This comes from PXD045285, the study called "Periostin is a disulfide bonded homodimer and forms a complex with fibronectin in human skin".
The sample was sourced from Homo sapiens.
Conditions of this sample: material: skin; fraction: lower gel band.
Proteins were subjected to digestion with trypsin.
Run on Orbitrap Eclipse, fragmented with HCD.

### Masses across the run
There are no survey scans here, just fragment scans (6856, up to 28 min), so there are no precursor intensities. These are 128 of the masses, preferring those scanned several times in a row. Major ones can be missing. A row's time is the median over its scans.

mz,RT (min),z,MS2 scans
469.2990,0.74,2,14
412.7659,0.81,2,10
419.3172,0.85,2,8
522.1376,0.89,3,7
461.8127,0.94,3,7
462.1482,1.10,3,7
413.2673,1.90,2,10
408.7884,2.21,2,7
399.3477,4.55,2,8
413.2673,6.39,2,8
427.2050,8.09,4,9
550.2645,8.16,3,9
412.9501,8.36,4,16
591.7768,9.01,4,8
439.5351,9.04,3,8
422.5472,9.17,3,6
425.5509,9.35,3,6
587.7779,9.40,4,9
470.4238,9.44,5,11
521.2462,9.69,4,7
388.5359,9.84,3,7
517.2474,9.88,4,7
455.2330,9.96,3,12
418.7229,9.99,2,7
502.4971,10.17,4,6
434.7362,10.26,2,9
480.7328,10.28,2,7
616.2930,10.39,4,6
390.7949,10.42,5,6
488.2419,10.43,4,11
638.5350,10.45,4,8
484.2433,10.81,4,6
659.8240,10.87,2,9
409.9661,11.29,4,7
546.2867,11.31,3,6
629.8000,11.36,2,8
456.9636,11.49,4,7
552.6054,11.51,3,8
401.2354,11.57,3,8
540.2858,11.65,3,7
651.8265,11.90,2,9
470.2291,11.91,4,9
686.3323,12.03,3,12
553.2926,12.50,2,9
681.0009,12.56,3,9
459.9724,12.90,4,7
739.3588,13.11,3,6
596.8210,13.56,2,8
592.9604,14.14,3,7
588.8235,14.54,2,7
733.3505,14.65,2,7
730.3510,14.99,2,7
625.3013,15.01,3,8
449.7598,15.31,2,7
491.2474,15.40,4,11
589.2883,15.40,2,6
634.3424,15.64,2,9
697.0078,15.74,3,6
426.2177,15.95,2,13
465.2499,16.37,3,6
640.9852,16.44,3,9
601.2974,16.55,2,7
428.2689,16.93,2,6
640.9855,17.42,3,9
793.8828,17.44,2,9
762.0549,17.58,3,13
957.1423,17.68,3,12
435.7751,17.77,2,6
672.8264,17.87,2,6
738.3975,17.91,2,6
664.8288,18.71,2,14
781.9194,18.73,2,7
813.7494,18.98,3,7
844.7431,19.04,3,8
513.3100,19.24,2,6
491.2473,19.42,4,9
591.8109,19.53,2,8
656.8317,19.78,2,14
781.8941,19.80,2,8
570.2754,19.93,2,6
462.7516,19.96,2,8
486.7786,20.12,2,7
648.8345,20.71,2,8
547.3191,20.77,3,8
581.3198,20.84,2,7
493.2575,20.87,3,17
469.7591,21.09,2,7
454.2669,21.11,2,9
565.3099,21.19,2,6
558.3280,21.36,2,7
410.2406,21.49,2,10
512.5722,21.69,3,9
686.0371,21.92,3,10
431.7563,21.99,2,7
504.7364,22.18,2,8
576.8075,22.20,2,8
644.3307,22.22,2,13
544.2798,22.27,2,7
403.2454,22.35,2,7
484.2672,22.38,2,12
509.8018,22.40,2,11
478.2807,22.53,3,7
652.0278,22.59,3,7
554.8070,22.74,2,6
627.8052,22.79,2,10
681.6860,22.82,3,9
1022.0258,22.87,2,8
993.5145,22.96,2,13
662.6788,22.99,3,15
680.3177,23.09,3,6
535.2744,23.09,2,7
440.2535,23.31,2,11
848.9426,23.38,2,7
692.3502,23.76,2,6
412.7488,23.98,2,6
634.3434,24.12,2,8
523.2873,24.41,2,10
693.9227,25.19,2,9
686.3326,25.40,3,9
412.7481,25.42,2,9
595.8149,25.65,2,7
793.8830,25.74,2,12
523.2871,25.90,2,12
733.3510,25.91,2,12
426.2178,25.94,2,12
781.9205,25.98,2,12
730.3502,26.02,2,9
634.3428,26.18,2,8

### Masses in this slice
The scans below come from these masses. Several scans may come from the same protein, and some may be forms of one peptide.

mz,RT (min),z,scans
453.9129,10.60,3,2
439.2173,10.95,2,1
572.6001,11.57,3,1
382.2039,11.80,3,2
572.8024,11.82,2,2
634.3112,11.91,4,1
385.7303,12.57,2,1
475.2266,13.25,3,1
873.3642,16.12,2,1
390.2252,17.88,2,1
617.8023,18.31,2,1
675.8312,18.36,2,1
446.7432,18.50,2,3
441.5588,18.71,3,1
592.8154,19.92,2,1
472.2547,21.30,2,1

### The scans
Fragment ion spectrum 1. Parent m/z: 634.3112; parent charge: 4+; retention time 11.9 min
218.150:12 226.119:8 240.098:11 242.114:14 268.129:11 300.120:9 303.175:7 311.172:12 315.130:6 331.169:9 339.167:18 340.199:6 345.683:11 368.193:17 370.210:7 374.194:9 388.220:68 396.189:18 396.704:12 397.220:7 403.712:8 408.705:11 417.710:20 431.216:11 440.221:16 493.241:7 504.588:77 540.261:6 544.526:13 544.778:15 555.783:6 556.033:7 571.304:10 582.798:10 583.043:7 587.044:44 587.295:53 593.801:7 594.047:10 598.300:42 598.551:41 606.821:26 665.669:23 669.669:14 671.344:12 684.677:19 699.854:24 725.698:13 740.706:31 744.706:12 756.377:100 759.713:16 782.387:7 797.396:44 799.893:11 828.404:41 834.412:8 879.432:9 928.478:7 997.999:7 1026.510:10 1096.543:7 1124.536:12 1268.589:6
Annotation: nothing assigned
Assignment: unassigned

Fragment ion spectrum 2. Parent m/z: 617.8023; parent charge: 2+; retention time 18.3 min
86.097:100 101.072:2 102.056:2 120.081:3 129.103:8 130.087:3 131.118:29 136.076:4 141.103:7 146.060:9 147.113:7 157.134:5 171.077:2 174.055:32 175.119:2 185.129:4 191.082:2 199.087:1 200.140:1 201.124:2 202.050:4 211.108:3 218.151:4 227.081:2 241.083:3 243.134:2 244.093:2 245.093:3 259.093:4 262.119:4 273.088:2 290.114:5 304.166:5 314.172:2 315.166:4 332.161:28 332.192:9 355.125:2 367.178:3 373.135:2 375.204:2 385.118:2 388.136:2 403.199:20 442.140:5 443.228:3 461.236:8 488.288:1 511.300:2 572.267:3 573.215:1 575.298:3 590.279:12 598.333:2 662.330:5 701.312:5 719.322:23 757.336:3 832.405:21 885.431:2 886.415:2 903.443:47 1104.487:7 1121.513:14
Annotation: nothing assigned
Assignment: none found

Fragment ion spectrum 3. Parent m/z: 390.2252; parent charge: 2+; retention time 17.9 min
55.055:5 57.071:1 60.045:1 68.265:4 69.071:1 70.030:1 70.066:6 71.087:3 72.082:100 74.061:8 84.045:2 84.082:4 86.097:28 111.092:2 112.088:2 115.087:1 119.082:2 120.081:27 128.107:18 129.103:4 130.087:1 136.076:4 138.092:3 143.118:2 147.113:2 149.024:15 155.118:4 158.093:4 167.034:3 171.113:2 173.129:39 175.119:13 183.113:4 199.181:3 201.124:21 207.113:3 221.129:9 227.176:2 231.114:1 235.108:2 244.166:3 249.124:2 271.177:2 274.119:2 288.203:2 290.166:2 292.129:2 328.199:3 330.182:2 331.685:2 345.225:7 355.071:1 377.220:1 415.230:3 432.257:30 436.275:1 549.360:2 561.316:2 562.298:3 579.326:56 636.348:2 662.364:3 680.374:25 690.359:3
Annotation: 175.119: y1, 288.203: y2, 345.225: y3, 432.257: y4, 579.326: y5, 290.166: y5^2+, 680.374: y6, 201.124: b2, 158.093: y1-NH3, 271.177: y2-NH3, 328.199: y3-NH3, 415.230: y4-NH3, 561.316: y5-H2O, 562.298: y5-NH3, 662.364: y6-H2O, 331.685: y6-H2O^2+, 183.113: b2-H2O, 330.182: b3-H2O, 173.129: a2, 143.118: int GL-CO, 171.113: int GL, 207.113: int FS-CO, 221.129: int TF-CO, 231.114: int TF-H2O, 235.108: int FS, 249.124: int TF, 274.119: int FSG-H2O, 292.129: int FSG, 60.045: imm. S, 72.082: imm. V, 74.061: imm. T, 86.097: imm. L/I, 112.088: imm. R-NH3, 120.081: imm. F
Assignment: VTFSGLR
Estimated probability: 99%
Source protein: Epiplakin (EPPK1, P58107)

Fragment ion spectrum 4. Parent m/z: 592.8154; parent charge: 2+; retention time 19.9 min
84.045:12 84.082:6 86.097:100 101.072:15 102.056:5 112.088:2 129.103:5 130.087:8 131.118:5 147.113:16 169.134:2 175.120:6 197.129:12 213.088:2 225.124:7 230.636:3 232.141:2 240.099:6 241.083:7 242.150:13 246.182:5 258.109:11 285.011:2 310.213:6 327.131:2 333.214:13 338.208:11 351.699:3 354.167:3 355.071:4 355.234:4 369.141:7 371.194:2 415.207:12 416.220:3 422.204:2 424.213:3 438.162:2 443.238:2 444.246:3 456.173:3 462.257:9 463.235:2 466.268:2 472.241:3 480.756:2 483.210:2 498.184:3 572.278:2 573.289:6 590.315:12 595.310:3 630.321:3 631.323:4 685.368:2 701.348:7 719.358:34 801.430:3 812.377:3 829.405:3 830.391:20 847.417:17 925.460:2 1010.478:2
Annotation: 147.113: y1, 246.182: y2, 333.214: y3, 462.257: y4, 590.315: y5, 719.358: y6, 847.417: y7, 424.213: y7^2+, 480.756: y8^2+, 225.124: b2, 338.208: b3, 466.268: b4, 595.310: b5, 129.103: y1-H2O, 130.087: y1-NH3, 444.246: y4-H2O, 573.289: y5-NH3, 701.348: y6-H2O, 829.405: y7-H2O, 830.391: y7-NH3, 415.207: y7-H2O^2+, 472.241: y8-NH3^2+, 84.045: a1, 197.129: a2, 310.213: a3, 240.099: int QE-H2O, 242.150: int LQ, 258.109: int QE, 355.234: int LLQ, 371.194: int LQE, 84.082: imm. K-NH3, 86.097: imm. L/I, 101.072: imm. Q, 102.056: imm. E
Assignment: (pyro)-QLLQEQESVK
Estimated probability: 99%
Source protein: Desmoplakin (DSP, P15924)

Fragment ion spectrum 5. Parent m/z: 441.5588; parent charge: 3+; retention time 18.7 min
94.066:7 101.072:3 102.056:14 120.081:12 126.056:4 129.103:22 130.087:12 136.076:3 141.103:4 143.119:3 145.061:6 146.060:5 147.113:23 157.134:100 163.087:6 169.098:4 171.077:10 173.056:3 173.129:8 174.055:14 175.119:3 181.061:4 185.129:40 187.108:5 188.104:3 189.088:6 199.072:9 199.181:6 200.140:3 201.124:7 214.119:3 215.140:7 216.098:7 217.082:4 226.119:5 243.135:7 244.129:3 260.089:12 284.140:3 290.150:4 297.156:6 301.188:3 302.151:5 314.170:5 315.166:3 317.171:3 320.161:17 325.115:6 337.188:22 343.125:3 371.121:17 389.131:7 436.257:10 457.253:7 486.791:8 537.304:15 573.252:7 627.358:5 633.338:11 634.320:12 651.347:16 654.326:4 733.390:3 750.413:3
Annotation: 147.113: y1, 337.188: y2, 169.098: y2^2+, 436.257: y3, 537.304: y4, 651.347: y5, 750.413: y6, 185.129: b2, 314.170: b3, 573.252: b6, 129.103: y1-H2O, 130.087: y1-NH3, 320.161: y2-NH3, 633.338: y5-H2O, 634.320: y5-NH3, 317.171: y5-H2O^2+, 733.390: y6-NH3, 157.134: a2, 145.061: int SG, 173.056: int GD, 173.129: int TV-CO, 188.104: int NT-CO, 189.088: int ES-CO, 199.072: int ES-H2O, 201.124: int TV, 214.119: int VN, 215.140: int LE-CO, 216.098: int NT, 217.082: int ES, 243.135: int LE, 260.089: int SGD, 290.150: int VW(kyn), 297.156: int VNT-H2O, 315.166: int VNT, 389.131: int ESGD, 102.056: imm. E
Assignment: ALESGDVNTVW(kyn)K
Estimated probability: 90%
Source protein: Ras GTPase-activating-like protein IQGAP1 (IQGAP1, P46940)

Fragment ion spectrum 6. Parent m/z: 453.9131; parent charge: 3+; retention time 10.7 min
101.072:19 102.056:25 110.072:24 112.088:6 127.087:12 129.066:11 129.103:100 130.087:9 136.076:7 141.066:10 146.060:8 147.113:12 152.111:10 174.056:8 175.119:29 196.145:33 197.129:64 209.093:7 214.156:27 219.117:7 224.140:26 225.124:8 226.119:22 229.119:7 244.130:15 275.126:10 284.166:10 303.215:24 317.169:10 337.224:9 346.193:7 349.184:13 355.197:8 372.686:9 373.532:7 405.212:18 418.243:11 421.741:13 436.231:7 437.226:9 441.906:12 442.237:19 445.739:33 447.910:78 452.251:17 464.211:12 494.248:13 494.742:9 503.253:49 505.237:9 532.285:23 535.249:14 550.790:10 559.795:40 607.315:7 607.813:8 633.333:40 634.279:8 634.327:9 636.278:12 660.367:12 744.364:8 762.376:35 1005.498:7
Annotation: 147.113: y1, 303.215: y2, 152.111: y2^2+, 418.243: y3, 532.285: y4, 633.333: y5, 317.169: y5^2+, 762.376: y6, 445.739: y7^2+, 1005.498: y8, 503.253: y8^2+, 559.795: y9^2+, 373.532: y9^3+, 607.315: b10^2+, 129.103: y1-H2O, 130.087: y1-NH3, 744.364: y6-H2O, 372.686: y6-H2O^2+, 437.226: y7-NH3^2+, 494.248: y8-H2O^2+, 494.742: y8-NH3^2+, 550.790: y9-H2O^2+, 224.140: b2-H2O, 225.124: b2-NH3, 337.224: b3-H2O, 452.251: b4-H2O, 355.197: b6-H2O^2+, 101.072: a1, 214.156: a2, 447.910: precursor-H2O^3+, 229.119: int ID, 244.130: int DK, 102.056: imm. E, 112.088: imm. R-NH3, 607.813: b10^2+ 13C
Assignment: QLIDKETNDRK
Estimated probability: 99%
Source protein: Desmoplakin (DSP, P15924)

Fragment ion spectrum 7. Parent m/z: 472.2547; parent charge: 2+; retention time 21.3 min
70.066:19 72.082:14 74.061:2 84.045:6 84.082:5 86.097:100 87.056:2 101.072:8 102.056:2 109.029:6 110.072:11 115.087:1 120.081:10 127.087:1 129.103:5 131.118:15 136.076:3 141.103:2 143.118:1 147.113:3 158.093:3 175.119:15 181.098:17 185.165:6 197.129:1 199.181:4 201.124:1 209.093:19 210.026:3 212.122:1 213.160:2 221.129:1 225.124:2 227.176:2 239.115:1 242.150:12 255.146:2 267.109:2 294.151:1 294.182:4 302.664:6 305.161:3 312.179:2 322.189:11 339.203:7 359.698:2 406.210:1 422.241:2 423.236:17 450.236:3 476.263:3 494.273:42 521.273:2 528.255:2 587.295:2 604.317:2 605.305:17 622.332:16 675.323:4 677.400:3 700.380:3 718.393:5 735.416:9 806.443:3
Annotation: 175.119: y1, 322.189: y2, 423.236: y3, 494.273: y4, 622.332: y5, 735.416: y6, 209.093: b2, 450.236: b4, 521.273: b5, 158.093: y1-NH3, 305.161: y2-NH3, 406.210: y3-NH3, 476.263: y4-H2O, 605.305: y5-NH3, 302.664: y5-H2O^2+, 718.393: y6-NH3, 359.698: y6-NH3^2+, 84.045: a1, 181.098: a2, 294.182: a3, 422.241: a4, 242.150: int LQ, 339.203: int PLQ, 70.066: imm. P, 74.061: imm. T, 86.097: imm. L/I, 101.072: imm. Q, 120.081: imm. F
Assignment: (pyro)-QPLQATFR
Estimated probability: 99%
Source protein: Epiplakin (EPPK1, P58107)

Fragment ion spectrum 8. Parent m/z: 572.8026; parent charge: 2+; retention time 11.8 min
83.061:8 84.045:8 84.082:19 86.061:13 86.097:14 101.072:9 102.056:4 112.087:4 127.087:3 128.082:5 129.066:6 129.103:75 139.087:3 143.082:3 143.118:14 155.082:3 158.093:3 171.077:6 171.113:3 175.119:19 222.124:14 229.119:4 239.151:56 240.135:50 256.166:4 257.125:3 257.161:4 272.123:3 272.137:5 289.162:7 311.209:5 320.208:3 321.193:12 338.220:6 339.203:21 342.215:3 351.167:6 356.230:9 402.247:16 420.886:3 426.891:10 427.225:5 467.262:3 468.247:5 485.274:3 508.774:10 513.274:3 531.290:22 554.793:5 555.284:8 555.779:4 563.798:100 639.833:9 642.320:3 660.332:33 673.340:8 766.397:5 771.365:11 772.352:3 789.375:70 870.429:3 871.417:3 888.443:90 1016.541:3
Annotation: 175.119: y1, 289.162: y2, 402.247: y3, 531.290: y4, 660.332: y5, 789.375: y6, 888.443: y7, 1016.541: y8, 508.774: y8^2+, 257.161: b2, 356.230: b3, 485.274: b4, 158.093: y1-NH3, 272.137: y2-NH3, 513.274: y4-H2O, 642.320: y5-H2O, 771.365: y6-H2O, 772.352: y6-NH3, 870.429: y7-H2O, 871.417: y7-NH3, 239.151: b2-H2O, 240.135: b2-NH3, 338.220: b3-H2O, 339.203: b3-NH3, 467.262: b4-H2O, 468.247: b4-NH3, 101.072: a1, 563.798: precursor-H2O^2+, 229.119: int VE, 84.045: imm. E-H2O, 84.082: imm. K-NH3, 86.097: imm. L/I, 102.056: imm. E, 112.087: imm. R-NH3
Assignment: QKVEEELNR
Estimated probability: 99%
Source protein: Desmoplakin (DSP, P15924)

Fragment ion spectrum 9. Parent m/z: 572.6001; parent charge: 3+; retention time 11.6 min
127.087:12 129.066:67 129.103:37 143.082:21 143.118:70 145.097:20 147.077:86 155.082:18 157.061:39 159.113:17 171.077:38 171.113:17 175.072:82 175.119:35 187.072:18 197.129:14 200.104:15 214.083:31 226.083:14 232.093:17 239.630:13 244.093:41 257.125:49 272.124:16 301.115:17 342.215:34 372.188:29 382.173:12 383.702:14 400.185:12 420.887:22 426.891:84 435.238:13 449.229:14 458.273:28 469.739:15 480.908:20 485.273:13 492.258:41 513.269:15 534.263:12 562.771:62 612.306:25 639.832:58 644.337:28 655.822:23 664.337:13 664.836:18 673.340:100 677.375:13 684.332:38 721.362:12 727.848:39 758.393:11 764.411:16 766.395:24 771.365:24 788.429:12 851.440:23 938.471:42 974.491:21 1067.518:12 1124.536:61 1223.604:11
Annotation: 435.238: y3, 492.258: y4, 677.375: y5, 764.411: y6, 851.440: y7, 938.471: y8, 469.739: y8^2+, 1067.518: y9, 534.263: y9^2+, 1124.536: y10, 562.771: y10^2+, 1223.604: y11, 612.306: y11^2+, 655.822: y12^2+, 684.332: y13^2+, 727.848: y14^2+, 771.365: y15^2+, 175.072: b2, 157.061: b2-H2O, 244.093: b3-H2O, 147.077: a2, 214.083: int SSG-H2O, 232.093: int SSG
Assignment: SSSSGSVGESSSK(cam)GPRY
Estimated probability: 90%
Source protein: Keratin, type I cytoskeletal 10 (KRT10, P13645) (or a close relative)

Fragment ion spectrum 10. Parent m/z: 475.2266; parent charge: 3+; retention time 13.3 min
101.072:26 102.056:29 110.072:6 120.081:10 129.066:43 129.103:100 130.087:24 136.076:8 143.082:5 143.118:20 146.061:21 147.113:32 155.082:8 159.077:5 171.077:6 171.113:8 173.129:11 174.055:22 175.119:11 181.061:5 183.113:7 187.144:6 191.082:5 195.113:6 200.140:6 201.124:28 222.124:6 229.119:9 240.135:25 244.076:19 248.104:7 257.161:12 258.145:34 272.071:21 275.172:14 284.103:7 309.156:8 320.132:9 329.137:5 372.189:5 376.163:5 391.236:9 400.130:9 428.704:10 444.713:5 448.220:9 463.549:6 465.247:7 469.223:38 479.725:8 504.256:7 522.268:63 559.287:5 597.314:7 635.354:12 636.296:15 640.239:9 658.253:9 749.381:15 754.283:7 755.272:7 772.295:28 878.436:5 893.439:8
Annotation: 147.113: y1, 275.172: y2, 465.247: y3, 522.268: y4, 635.354: y5, 878.436: y7, 129.103: y1-H2O, 130.087: y1-NH3, 257.161: y2-H2O, 258.145: y2-NH3, 448.220: y3-NH3, 504.256: y4-H2O, 559.287: y9-H2O^2+, 272.071: b2-NH3, 400.130: b3-H2O, 658.253: b5-NH3, 329.137: b5-H2O^2+, 772.295: b6-NH3, 101.072: a1, 469.223: precursor-H2O^3+, 372.189: int KEN, 376.163: int GW(kyn)Q, 102.056: imm. E
Assignment: QC(cam)EKENLGW(kyn)QK
Estimated probability: 90%
Source protein: Desmoplakin (DSP, P15924)

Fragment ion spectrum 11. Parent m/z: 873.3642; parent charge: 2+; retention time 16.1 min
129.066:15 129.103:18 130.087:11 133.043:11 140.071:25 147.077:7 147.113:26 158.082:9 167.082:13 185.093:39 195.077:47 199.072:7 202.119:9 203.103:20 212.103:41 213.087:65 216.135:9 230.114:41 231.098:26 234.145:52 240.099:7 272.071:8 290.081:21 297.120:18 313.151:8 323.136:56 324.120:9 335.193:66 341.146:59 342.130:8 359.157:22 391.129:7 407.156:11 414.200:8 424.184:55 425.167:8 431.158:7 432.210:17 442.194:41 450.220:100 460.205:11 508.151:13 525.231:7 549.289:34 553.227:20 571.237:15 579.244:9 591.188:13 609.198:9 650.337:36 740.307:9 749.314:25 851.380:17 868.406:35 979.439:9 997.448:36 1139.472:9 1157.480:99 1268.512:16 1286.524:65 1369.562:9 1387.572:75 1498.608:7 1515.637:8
Annotation: 147.113: y1, 234.145: y2, 335.193: y3, 450.220: y4, 549.289: y5, 650.337: y6, 868.406: y7, 997.448: y8, 1157.480: y9, 579.244: y9^2+, 1286.524: y10, 1387.572: y11, 1515.637: y12, 231.098: b2, 359.157: b3, 460.205: b4, 129.103: y1-H2O, 130.087: y1-NH3, 216.135: y2-H2O, 432.210: y4-H2O, 851.380: y7-NH3, 979.439: y8-H2O, 1139.472: y9-H2O, 1268.512: y10-H2O, 1369.562: y11-H2O, 1498.608: y12-NH3, 749.314: y12-H2O^2+, 213.087: b2-H2O, 341.146: b3-H2O, 342.130: b3-NH3, 442.194: b4-H2O, 571.237: b5-H2O, 203.103: a2, 202.119: int TQ-CO, 212.103: int TQ-H2O, 230.114: int TQ, 272.071: int EC(cam)-H2O, 290.081: int EC(cam), 391.129: int TEC(cam), 508.151: int C(cam)EW(diox), 609.198: int C(cam)EW(diox)T, 133.043: imm. C(cam)
Assignment: ETQTEC(cam)EW(diox)TVDTSK
Estimated probability: 90%
Source protein: Desmoplakin (DSP, P15924)

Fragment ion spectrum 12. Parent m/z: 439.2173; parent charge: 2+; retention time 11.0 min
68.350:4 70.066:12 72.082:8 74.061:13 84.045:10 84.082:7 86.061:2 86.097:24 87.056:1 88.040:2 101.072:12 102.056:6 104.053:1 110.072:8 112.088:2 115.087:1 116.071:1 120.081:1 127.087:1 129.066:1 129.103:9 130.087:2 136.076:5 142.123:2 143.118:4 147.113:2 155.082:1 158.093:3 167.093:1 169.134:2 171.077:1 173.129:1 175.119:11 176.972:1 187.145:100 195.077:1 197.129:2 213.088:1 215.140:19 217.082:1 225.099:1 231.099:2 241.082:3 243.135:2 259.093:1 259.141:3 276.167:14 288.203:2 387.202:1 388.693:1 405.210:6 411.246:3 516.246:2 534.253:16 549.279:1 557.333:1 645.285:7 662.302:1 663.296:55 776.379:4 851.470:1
Annotation: 175.119: y1, 276.167: y2, 405.210: y3, 534.253: y4, 663.296: y5, 776.379: y6, 388.693: y6^2+, 215.140: b2, 158.093: y1-NH3, 259.141: y2-NH3, 387.202: y3-H2O, 516.246: y4-H2O, 645.285: y5-H2O, 197.129: b2-H2O, 74.061: a1, 187.145: a2, 213.088: int ET-H2O, 231.099: int ET, 241.082: int EE-H2O, 243.135: int LE, 259.093: int EE, 84.045: imm. E-H2O, 86.097: imm. L/I, 102.056: imm. E, 112.088: imm. R-NH3
Assignment: TLEEETR
Estimated probability: 99%
Source protein: Myosin-14 (MYH14, Q7Z406)

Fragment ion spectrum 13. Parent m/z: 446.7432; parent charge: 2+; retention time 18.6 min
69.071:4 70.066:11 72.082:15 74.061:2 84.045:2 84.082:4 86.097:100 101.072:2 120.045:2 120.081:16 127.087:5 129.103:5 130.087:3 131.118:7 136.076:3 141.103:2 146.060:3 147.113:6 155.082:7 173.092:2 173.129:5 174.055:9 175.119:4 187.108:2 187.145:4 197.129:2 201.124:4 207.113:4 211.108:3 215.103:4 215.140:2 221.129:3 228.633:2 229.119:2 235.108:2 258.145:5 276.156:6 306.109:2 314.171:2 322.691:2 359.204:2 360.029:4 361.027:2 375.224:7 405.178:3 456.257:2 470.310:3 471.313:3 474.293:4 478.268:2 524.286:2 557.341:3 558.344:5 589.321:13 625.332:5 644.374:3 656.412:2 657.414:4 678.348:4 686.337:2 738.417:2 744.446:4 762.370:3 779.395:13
Annotation: 147.113: y1, 478.268: y3, 678.348: y5, 779.395: y6, 215.140: b2, 129.103: y1-H2O, 130.087: y1-NH3, 762.370: y6-NH3, 197.129: b2-H2O, 187.145: a2, 314.171: int AEI, 74.061: imm. T, 84.045: imm. E-H2O, 84.082: imm. K-NH3, 86.097: imm. L/I
Assignment: LTAEIW(diox)K
Estimated probability: 45%
Other candidates: other - 55%
Source protein: Myosin-14 (MYH14, Q7Z406), if the peptide is right

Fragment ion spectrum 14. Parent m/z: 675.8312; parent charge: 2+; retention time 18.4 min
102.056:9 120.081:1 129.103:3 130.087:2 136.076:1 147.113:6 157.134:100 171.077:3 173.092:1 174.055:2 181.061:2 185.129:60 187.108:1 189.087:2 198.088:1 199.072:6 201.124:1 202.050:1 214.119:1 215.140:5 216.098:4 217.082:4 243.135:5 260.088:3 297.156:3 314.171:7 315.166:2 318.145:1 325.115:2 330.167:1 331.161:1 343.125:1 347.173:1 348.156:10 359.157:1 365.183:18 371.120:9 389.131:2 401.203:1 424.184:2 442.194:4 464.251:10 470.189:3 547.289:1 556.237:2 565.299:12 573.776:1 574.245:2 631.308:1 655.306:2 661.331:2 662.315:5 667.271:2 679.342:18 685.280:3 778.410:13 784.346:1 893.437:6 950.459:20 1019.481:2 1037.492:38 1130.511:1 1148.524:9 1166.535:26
Against scan 5, the neutral mass is about 27.99 Da heavier. Shared peaks include scan 5's b2, b3 and y1. Moved by the same mass: that scan's y2 to 365.183, y3 to 464.251, y4 to 565.299, y5 to 679.342, y6 to 778.410.
Annotation: 147.113: y1, 365.183: y2, 464.251: y3, 565.299: y4, 679.342: y5, 778.410: y6, 893.437: y7, 950.459: y8, 1037.492: y9, 1166.535: y10, 185.129: b2, 314.171: b3, 401.203: b4, 129.103: y1-H2O, 130.087: y1-NH3, 347.173: y2-H2O, 348.156: y2-NH3, 547.289: y4-H2O, 661.331: y5-H2O, 662.315: y5-NH3, 1019.481: y9-H2O, 1148.524: y10-H2O, 631.308: y11-H2O^2+, 157.134: a2, 189.087: int ES-CO, 198.088: int NT-H2O, 199.072: int ES-H2O, 201.124: int TV, 214.119: int VN, 215.140: int LE-CO, 216.098: int NT, 217.082: int ES, 243.135: int LE, 260.088: int SGD, 297.156: int VNT-H2O, 315.166: int VNT, 318.145: int VW(diox), 330.167: int LES, 359.157: int SGDV, 389.131: int ESGD, 102.056: imm. E
Assignment: ALESGDVNTVW(diox)K
Estimated probability: 90%
Source protein: Ras GTPase-activating-like protein IQGAP1 (IQGAP1, P46940)

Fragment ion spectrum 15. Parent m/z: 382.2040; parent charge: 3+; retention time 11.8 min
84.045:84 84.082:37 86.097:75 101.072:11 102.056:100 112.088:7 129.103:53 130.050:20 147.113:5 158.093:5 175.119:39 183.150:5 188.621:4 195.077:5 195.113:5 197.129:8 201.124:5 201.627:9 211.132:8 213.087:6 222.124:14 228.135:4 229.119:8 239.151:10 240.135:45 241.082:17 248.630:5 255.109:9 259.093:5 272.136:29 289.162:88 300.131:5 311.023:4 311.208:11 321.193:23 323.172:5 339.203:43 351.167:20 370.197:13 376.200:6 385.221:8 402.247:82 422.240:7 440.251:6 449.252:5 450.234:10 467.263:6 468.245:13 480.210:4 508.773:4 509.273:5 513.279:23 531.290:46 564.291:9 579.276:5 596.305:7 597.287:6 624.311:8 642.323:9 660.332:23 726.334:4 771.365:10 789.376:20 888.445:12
The same neutral mass as scan 8, in a different charge state and at about the same time. Shared peaks include scan 8's y1, y2, y3, y4, y5, y6, y7 and y8^2+.
Annotation: 175.119: y1, 289.162: y2, 402.247: y3, 201.627: y3^2+, 531.290: y4, 660.332: y5, 789.376: y6, 888.445: y7, 508.773: y8^2+, 158.093: y1-NH3, 272.136: y2-NH3, 385.221: y3-NH3, 513.279: y4-H2O, 642.323: y5-H2O, 771.365: y6-H2O, 239.151: b2-H2O, 240.135: b2-NH3, 339.203: b3-NH3, 467.263: b4-H2O, 468.245: b4-NH3, 596.305: b5-H2O, 597.287: b5-NH3, 726.334: b6-NH3, 101.072: a1, 376.200: precursor-H2O^3+, 201.124: int VE-CO, 228.135: int LN, 229.119: int VE, 241.082: int EE-H2O, 259.093: int EE, 84.045: imm. E-H2O, 84.082: imm. K-NH3, 86.097: imm. L/I, 102.056: imm. E, 112.088: imm. R-NH3, 509.273: y8^2+ 13C
Assignment: QKVEEELNR
Estimated probability: 99%
Source protein: Desmoplakin (DSP, P15924)

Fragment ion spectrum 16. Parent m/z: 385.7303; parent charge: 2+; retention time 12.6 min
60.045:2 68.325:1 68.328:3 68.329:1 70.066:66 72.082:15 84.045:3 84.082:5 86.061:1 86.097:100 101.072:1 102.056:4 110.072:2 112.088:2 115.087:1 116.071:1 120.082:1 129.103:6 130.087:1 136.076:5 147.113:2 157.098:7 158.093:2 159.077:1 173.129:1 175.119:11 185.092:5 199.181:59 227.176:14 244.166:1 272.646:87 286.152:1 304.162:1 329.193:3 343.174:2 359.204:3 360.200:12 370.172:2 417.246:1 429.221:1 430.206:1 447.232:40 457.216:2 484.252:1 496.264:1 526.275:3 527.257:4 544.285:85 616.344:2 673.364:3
Annotation: 175.119: y1, 360.200: y4, 447.232: y5, 544.285: y6, 272.646: y6^2+, 227.176: b2, 158.093: y1-NH3, 286.152: y3-NH3, 343.174: y4-NH3, 429.221: y5-H2O, 430.206: y5-NH3, 526.275: y6-H2O, 527.257: y6-NH3, 199.181: a2, 157.098: int PS-CO, 185.092: int PS, 370.172: int PSGAG, 60.045: imm. S, 70.066: imm. P, 86.097: imm. L/I, 112.088: imm. R-NH3
Assignment: LIPSGAGR
Estimated probability: 65%
Other candidates: LLPSGQR - 20%; other - 15%

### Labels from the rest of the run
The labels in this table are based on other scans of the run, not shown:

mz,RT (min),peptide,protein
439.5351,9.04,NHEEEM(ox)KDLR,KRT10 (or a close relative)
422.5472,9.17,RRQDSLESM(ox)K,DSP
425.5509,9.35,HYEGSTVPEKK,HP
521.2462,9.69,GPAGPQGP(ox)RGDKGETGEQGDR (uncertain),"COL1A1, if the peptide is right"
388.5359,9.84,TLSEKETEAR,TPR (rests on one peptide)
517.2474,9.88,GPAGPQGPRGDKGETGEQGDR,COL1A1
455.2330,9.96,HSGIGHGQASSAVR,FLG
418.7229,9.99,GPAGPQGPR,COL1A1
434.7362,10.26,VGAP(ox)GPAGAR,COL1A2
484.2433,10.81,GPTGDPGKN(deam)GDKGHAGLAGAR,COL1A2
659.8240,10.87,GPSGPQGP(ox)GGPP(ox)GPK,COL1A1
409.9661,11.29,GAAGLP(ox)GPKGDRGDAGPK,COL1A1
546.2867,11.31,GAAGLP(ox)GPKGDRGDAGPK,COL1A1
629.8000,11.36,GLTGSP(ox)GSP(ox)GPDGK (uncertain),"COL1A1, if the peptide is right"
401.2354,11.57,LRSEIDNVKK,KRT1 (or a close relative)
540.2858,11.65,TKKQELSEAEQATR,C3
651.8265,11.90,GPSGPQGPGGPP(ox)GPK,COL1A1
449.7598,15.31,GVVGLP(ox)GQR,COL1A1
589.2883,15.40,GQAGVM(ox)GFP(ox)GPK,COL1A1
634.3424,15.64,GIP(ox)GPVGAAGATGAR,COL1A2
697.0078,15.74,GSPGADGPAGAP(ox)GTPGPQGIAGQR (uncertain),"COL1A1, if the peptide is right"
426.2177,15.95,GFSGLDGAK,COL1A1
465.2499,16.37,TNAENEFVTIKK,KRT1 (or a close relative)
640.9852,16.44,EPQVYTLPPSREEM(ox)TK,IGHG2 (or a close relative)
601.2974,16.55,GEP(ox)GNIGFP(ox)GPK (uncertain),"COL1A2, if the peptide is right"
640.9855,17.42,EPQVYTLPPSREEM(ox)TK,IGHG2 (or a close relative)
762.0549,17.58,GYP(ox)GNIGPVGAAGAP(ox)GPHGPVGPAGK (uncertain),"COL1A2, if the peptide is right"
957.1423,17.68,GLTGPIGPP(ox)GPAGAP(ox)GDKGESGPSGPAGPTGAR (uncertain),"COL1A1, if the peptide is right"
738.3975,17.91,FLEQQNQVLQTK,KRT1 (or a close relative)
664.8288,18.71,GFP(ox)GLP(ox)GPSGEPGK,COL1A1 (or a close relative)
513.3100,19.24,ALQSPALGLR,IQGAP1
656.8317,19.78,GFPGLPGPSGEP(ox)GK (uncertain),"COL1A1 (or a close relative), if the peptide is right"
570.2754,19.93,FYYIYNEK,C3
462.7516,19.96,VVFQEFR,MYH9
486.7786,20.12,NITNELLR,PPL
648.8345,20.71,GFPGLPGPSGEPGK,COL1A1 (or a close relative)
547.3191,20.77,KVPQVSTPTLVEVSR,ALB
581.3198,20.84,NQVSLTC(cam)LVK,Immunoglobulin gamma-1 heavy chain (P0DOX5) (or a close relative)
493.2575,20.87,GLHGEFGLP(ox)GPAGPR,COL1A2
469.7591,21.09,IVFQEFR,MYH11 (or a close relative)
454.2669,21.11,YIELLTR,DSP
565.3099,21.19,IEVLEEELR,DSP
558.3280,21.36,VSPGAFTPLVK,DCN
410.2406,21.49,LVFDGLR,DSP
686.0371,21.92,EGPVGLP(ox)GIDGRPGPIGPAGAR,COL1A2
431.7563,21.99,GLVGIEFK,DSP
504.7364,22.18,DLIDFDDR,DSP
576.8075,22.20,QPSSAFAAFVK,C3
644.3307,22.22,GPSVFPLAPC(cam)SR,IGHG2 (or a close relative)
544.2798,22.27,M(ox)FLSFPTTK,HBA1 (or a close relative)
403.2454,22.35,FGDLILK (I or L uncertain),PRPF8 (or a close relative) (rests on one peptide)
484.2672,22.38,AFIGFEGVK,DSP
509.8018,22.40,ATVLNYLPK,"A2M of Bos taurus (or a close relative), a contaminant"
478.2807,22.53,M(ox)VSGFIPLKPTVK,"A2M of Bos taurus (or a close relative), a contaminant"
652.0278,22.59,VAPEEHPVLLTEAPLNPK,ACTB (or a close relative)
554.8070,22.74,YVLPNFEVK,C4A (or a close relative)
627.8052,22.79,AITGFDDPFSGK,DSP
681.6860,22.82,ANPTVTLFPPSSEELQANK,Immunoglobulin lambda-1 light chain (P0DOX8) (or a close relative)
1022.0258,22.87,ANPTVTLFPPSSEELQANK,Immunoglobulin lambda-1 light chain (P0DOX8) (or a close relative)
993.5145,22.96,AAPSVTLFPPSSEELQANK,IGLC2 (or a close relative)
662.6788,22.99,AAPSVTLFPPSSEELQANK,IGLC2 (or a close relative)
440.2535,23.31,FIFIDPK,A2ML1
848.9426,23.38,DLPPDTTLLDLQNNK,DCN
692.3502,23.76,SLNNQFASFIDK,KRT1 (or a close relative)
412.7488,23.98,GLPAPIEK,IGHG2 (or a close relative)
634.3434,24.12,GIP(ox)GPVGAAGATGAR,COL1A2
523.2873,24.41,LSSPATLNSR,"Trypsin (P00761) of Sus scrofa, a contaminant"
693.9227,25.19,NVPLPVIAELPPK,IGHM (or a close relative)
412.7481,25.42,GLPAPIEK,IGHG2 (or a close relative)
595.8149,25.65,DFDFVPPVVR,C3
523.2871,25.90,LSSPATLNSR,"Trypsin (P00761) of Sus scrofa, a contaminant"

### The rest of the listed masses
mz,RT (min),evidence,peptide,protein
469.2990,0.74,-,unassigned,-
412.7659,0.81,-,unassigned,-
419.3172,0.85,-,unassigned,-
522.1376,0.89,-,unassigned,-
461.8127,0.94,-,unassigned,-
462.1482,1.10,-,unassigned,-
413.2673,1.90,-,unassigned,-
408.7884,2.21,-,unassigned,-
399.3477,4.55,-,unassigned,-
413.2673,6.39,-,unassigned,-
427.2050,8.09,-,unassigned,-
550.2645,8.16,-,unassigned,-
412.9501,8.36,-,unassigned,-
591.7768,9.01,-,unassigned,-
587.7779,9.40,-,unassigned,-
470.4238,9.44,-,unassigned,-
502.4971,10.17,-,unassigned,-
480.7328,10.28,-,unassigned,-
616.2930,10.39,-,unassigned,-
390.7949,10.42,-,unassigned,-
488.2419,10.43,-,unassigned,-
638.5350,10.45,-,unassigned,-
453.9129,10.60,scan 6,QLIDKETNDRK,DSP
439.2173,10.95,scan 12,TLEEETR,MYH14
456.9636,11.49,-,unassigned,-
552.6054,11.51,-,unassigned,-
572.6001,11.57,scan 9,SSSSGSVGESSSK(cam)GPRY,KRT10 (or a close relative)
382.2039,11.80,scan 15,QKVEEELNR,DSP
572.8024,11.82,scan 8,QKVEEELNR,DSP
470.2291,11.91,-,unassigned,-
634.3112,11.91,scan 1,unassigned,-
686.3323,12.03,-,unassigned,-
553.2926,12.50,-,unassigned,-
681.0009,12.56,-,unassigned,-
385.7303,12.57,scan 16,LIPSGAGR (uncertain),-
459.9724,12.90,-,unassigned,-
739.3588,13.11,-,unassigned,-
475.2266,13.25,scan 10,QC(cam)EKENLGW(kyn)QK,DSP
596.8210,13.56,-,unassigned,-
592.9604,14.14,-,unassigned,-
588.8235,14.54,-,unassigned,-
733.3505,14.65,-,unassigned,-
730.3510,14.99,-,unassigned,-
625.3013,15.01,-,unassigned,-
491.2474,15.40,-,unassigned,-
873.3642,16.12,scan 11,ETQTEC(cam)EW(diox)TVDTSK,DSP
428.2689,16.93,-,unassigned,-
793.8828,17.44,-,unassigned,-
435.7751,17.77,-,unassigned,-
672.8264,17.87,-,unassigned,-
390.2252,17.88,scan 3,VTFSGLR,EPPK1
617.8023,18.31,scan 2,unassigned,-
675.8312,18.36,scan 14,ALESGDVNTVW(diox)K,IQGAP1
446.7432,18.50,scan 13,LTAEIW(diox)K (only a guess),"MYH14, if the peptide is right"
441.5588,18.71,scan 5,ALESGDVNTVW(kyn)K,IQGAP1
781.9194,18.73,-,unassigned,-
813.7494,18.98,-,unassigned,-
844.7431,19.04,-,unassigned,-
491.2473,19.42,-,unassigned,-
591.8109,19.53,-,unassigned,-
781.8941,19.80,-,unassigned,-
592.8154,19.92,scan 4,(pyro)-QLLQEQESVK,DSP
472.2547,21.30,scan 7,(pyro)-QPLQATFR,EPPK1
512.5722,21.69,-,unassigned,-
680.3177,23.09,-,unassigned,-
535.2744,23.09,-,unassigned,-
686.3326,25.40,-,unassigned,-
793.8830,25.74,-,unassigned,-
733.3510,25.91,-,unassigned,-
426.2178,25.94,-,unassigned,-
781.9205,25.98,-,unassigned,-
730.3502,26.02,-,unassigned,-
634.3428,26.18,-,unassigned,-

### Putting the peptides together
- Scans 3 and 7: 2 peptides of Epiplakin (EPPK1, P58107). These scans cover residues 558-564 and 1515-1522 of its 5088 residues.
- Scans 4, 6, 8, 10, 11 and 15: 5 peptides of Desmoplakin (DSP, P15924). These scans cover residues 1147-1157, 1488-1498, 1571-1579, 1667-1676 and 1952-1965 of its 2871 residues.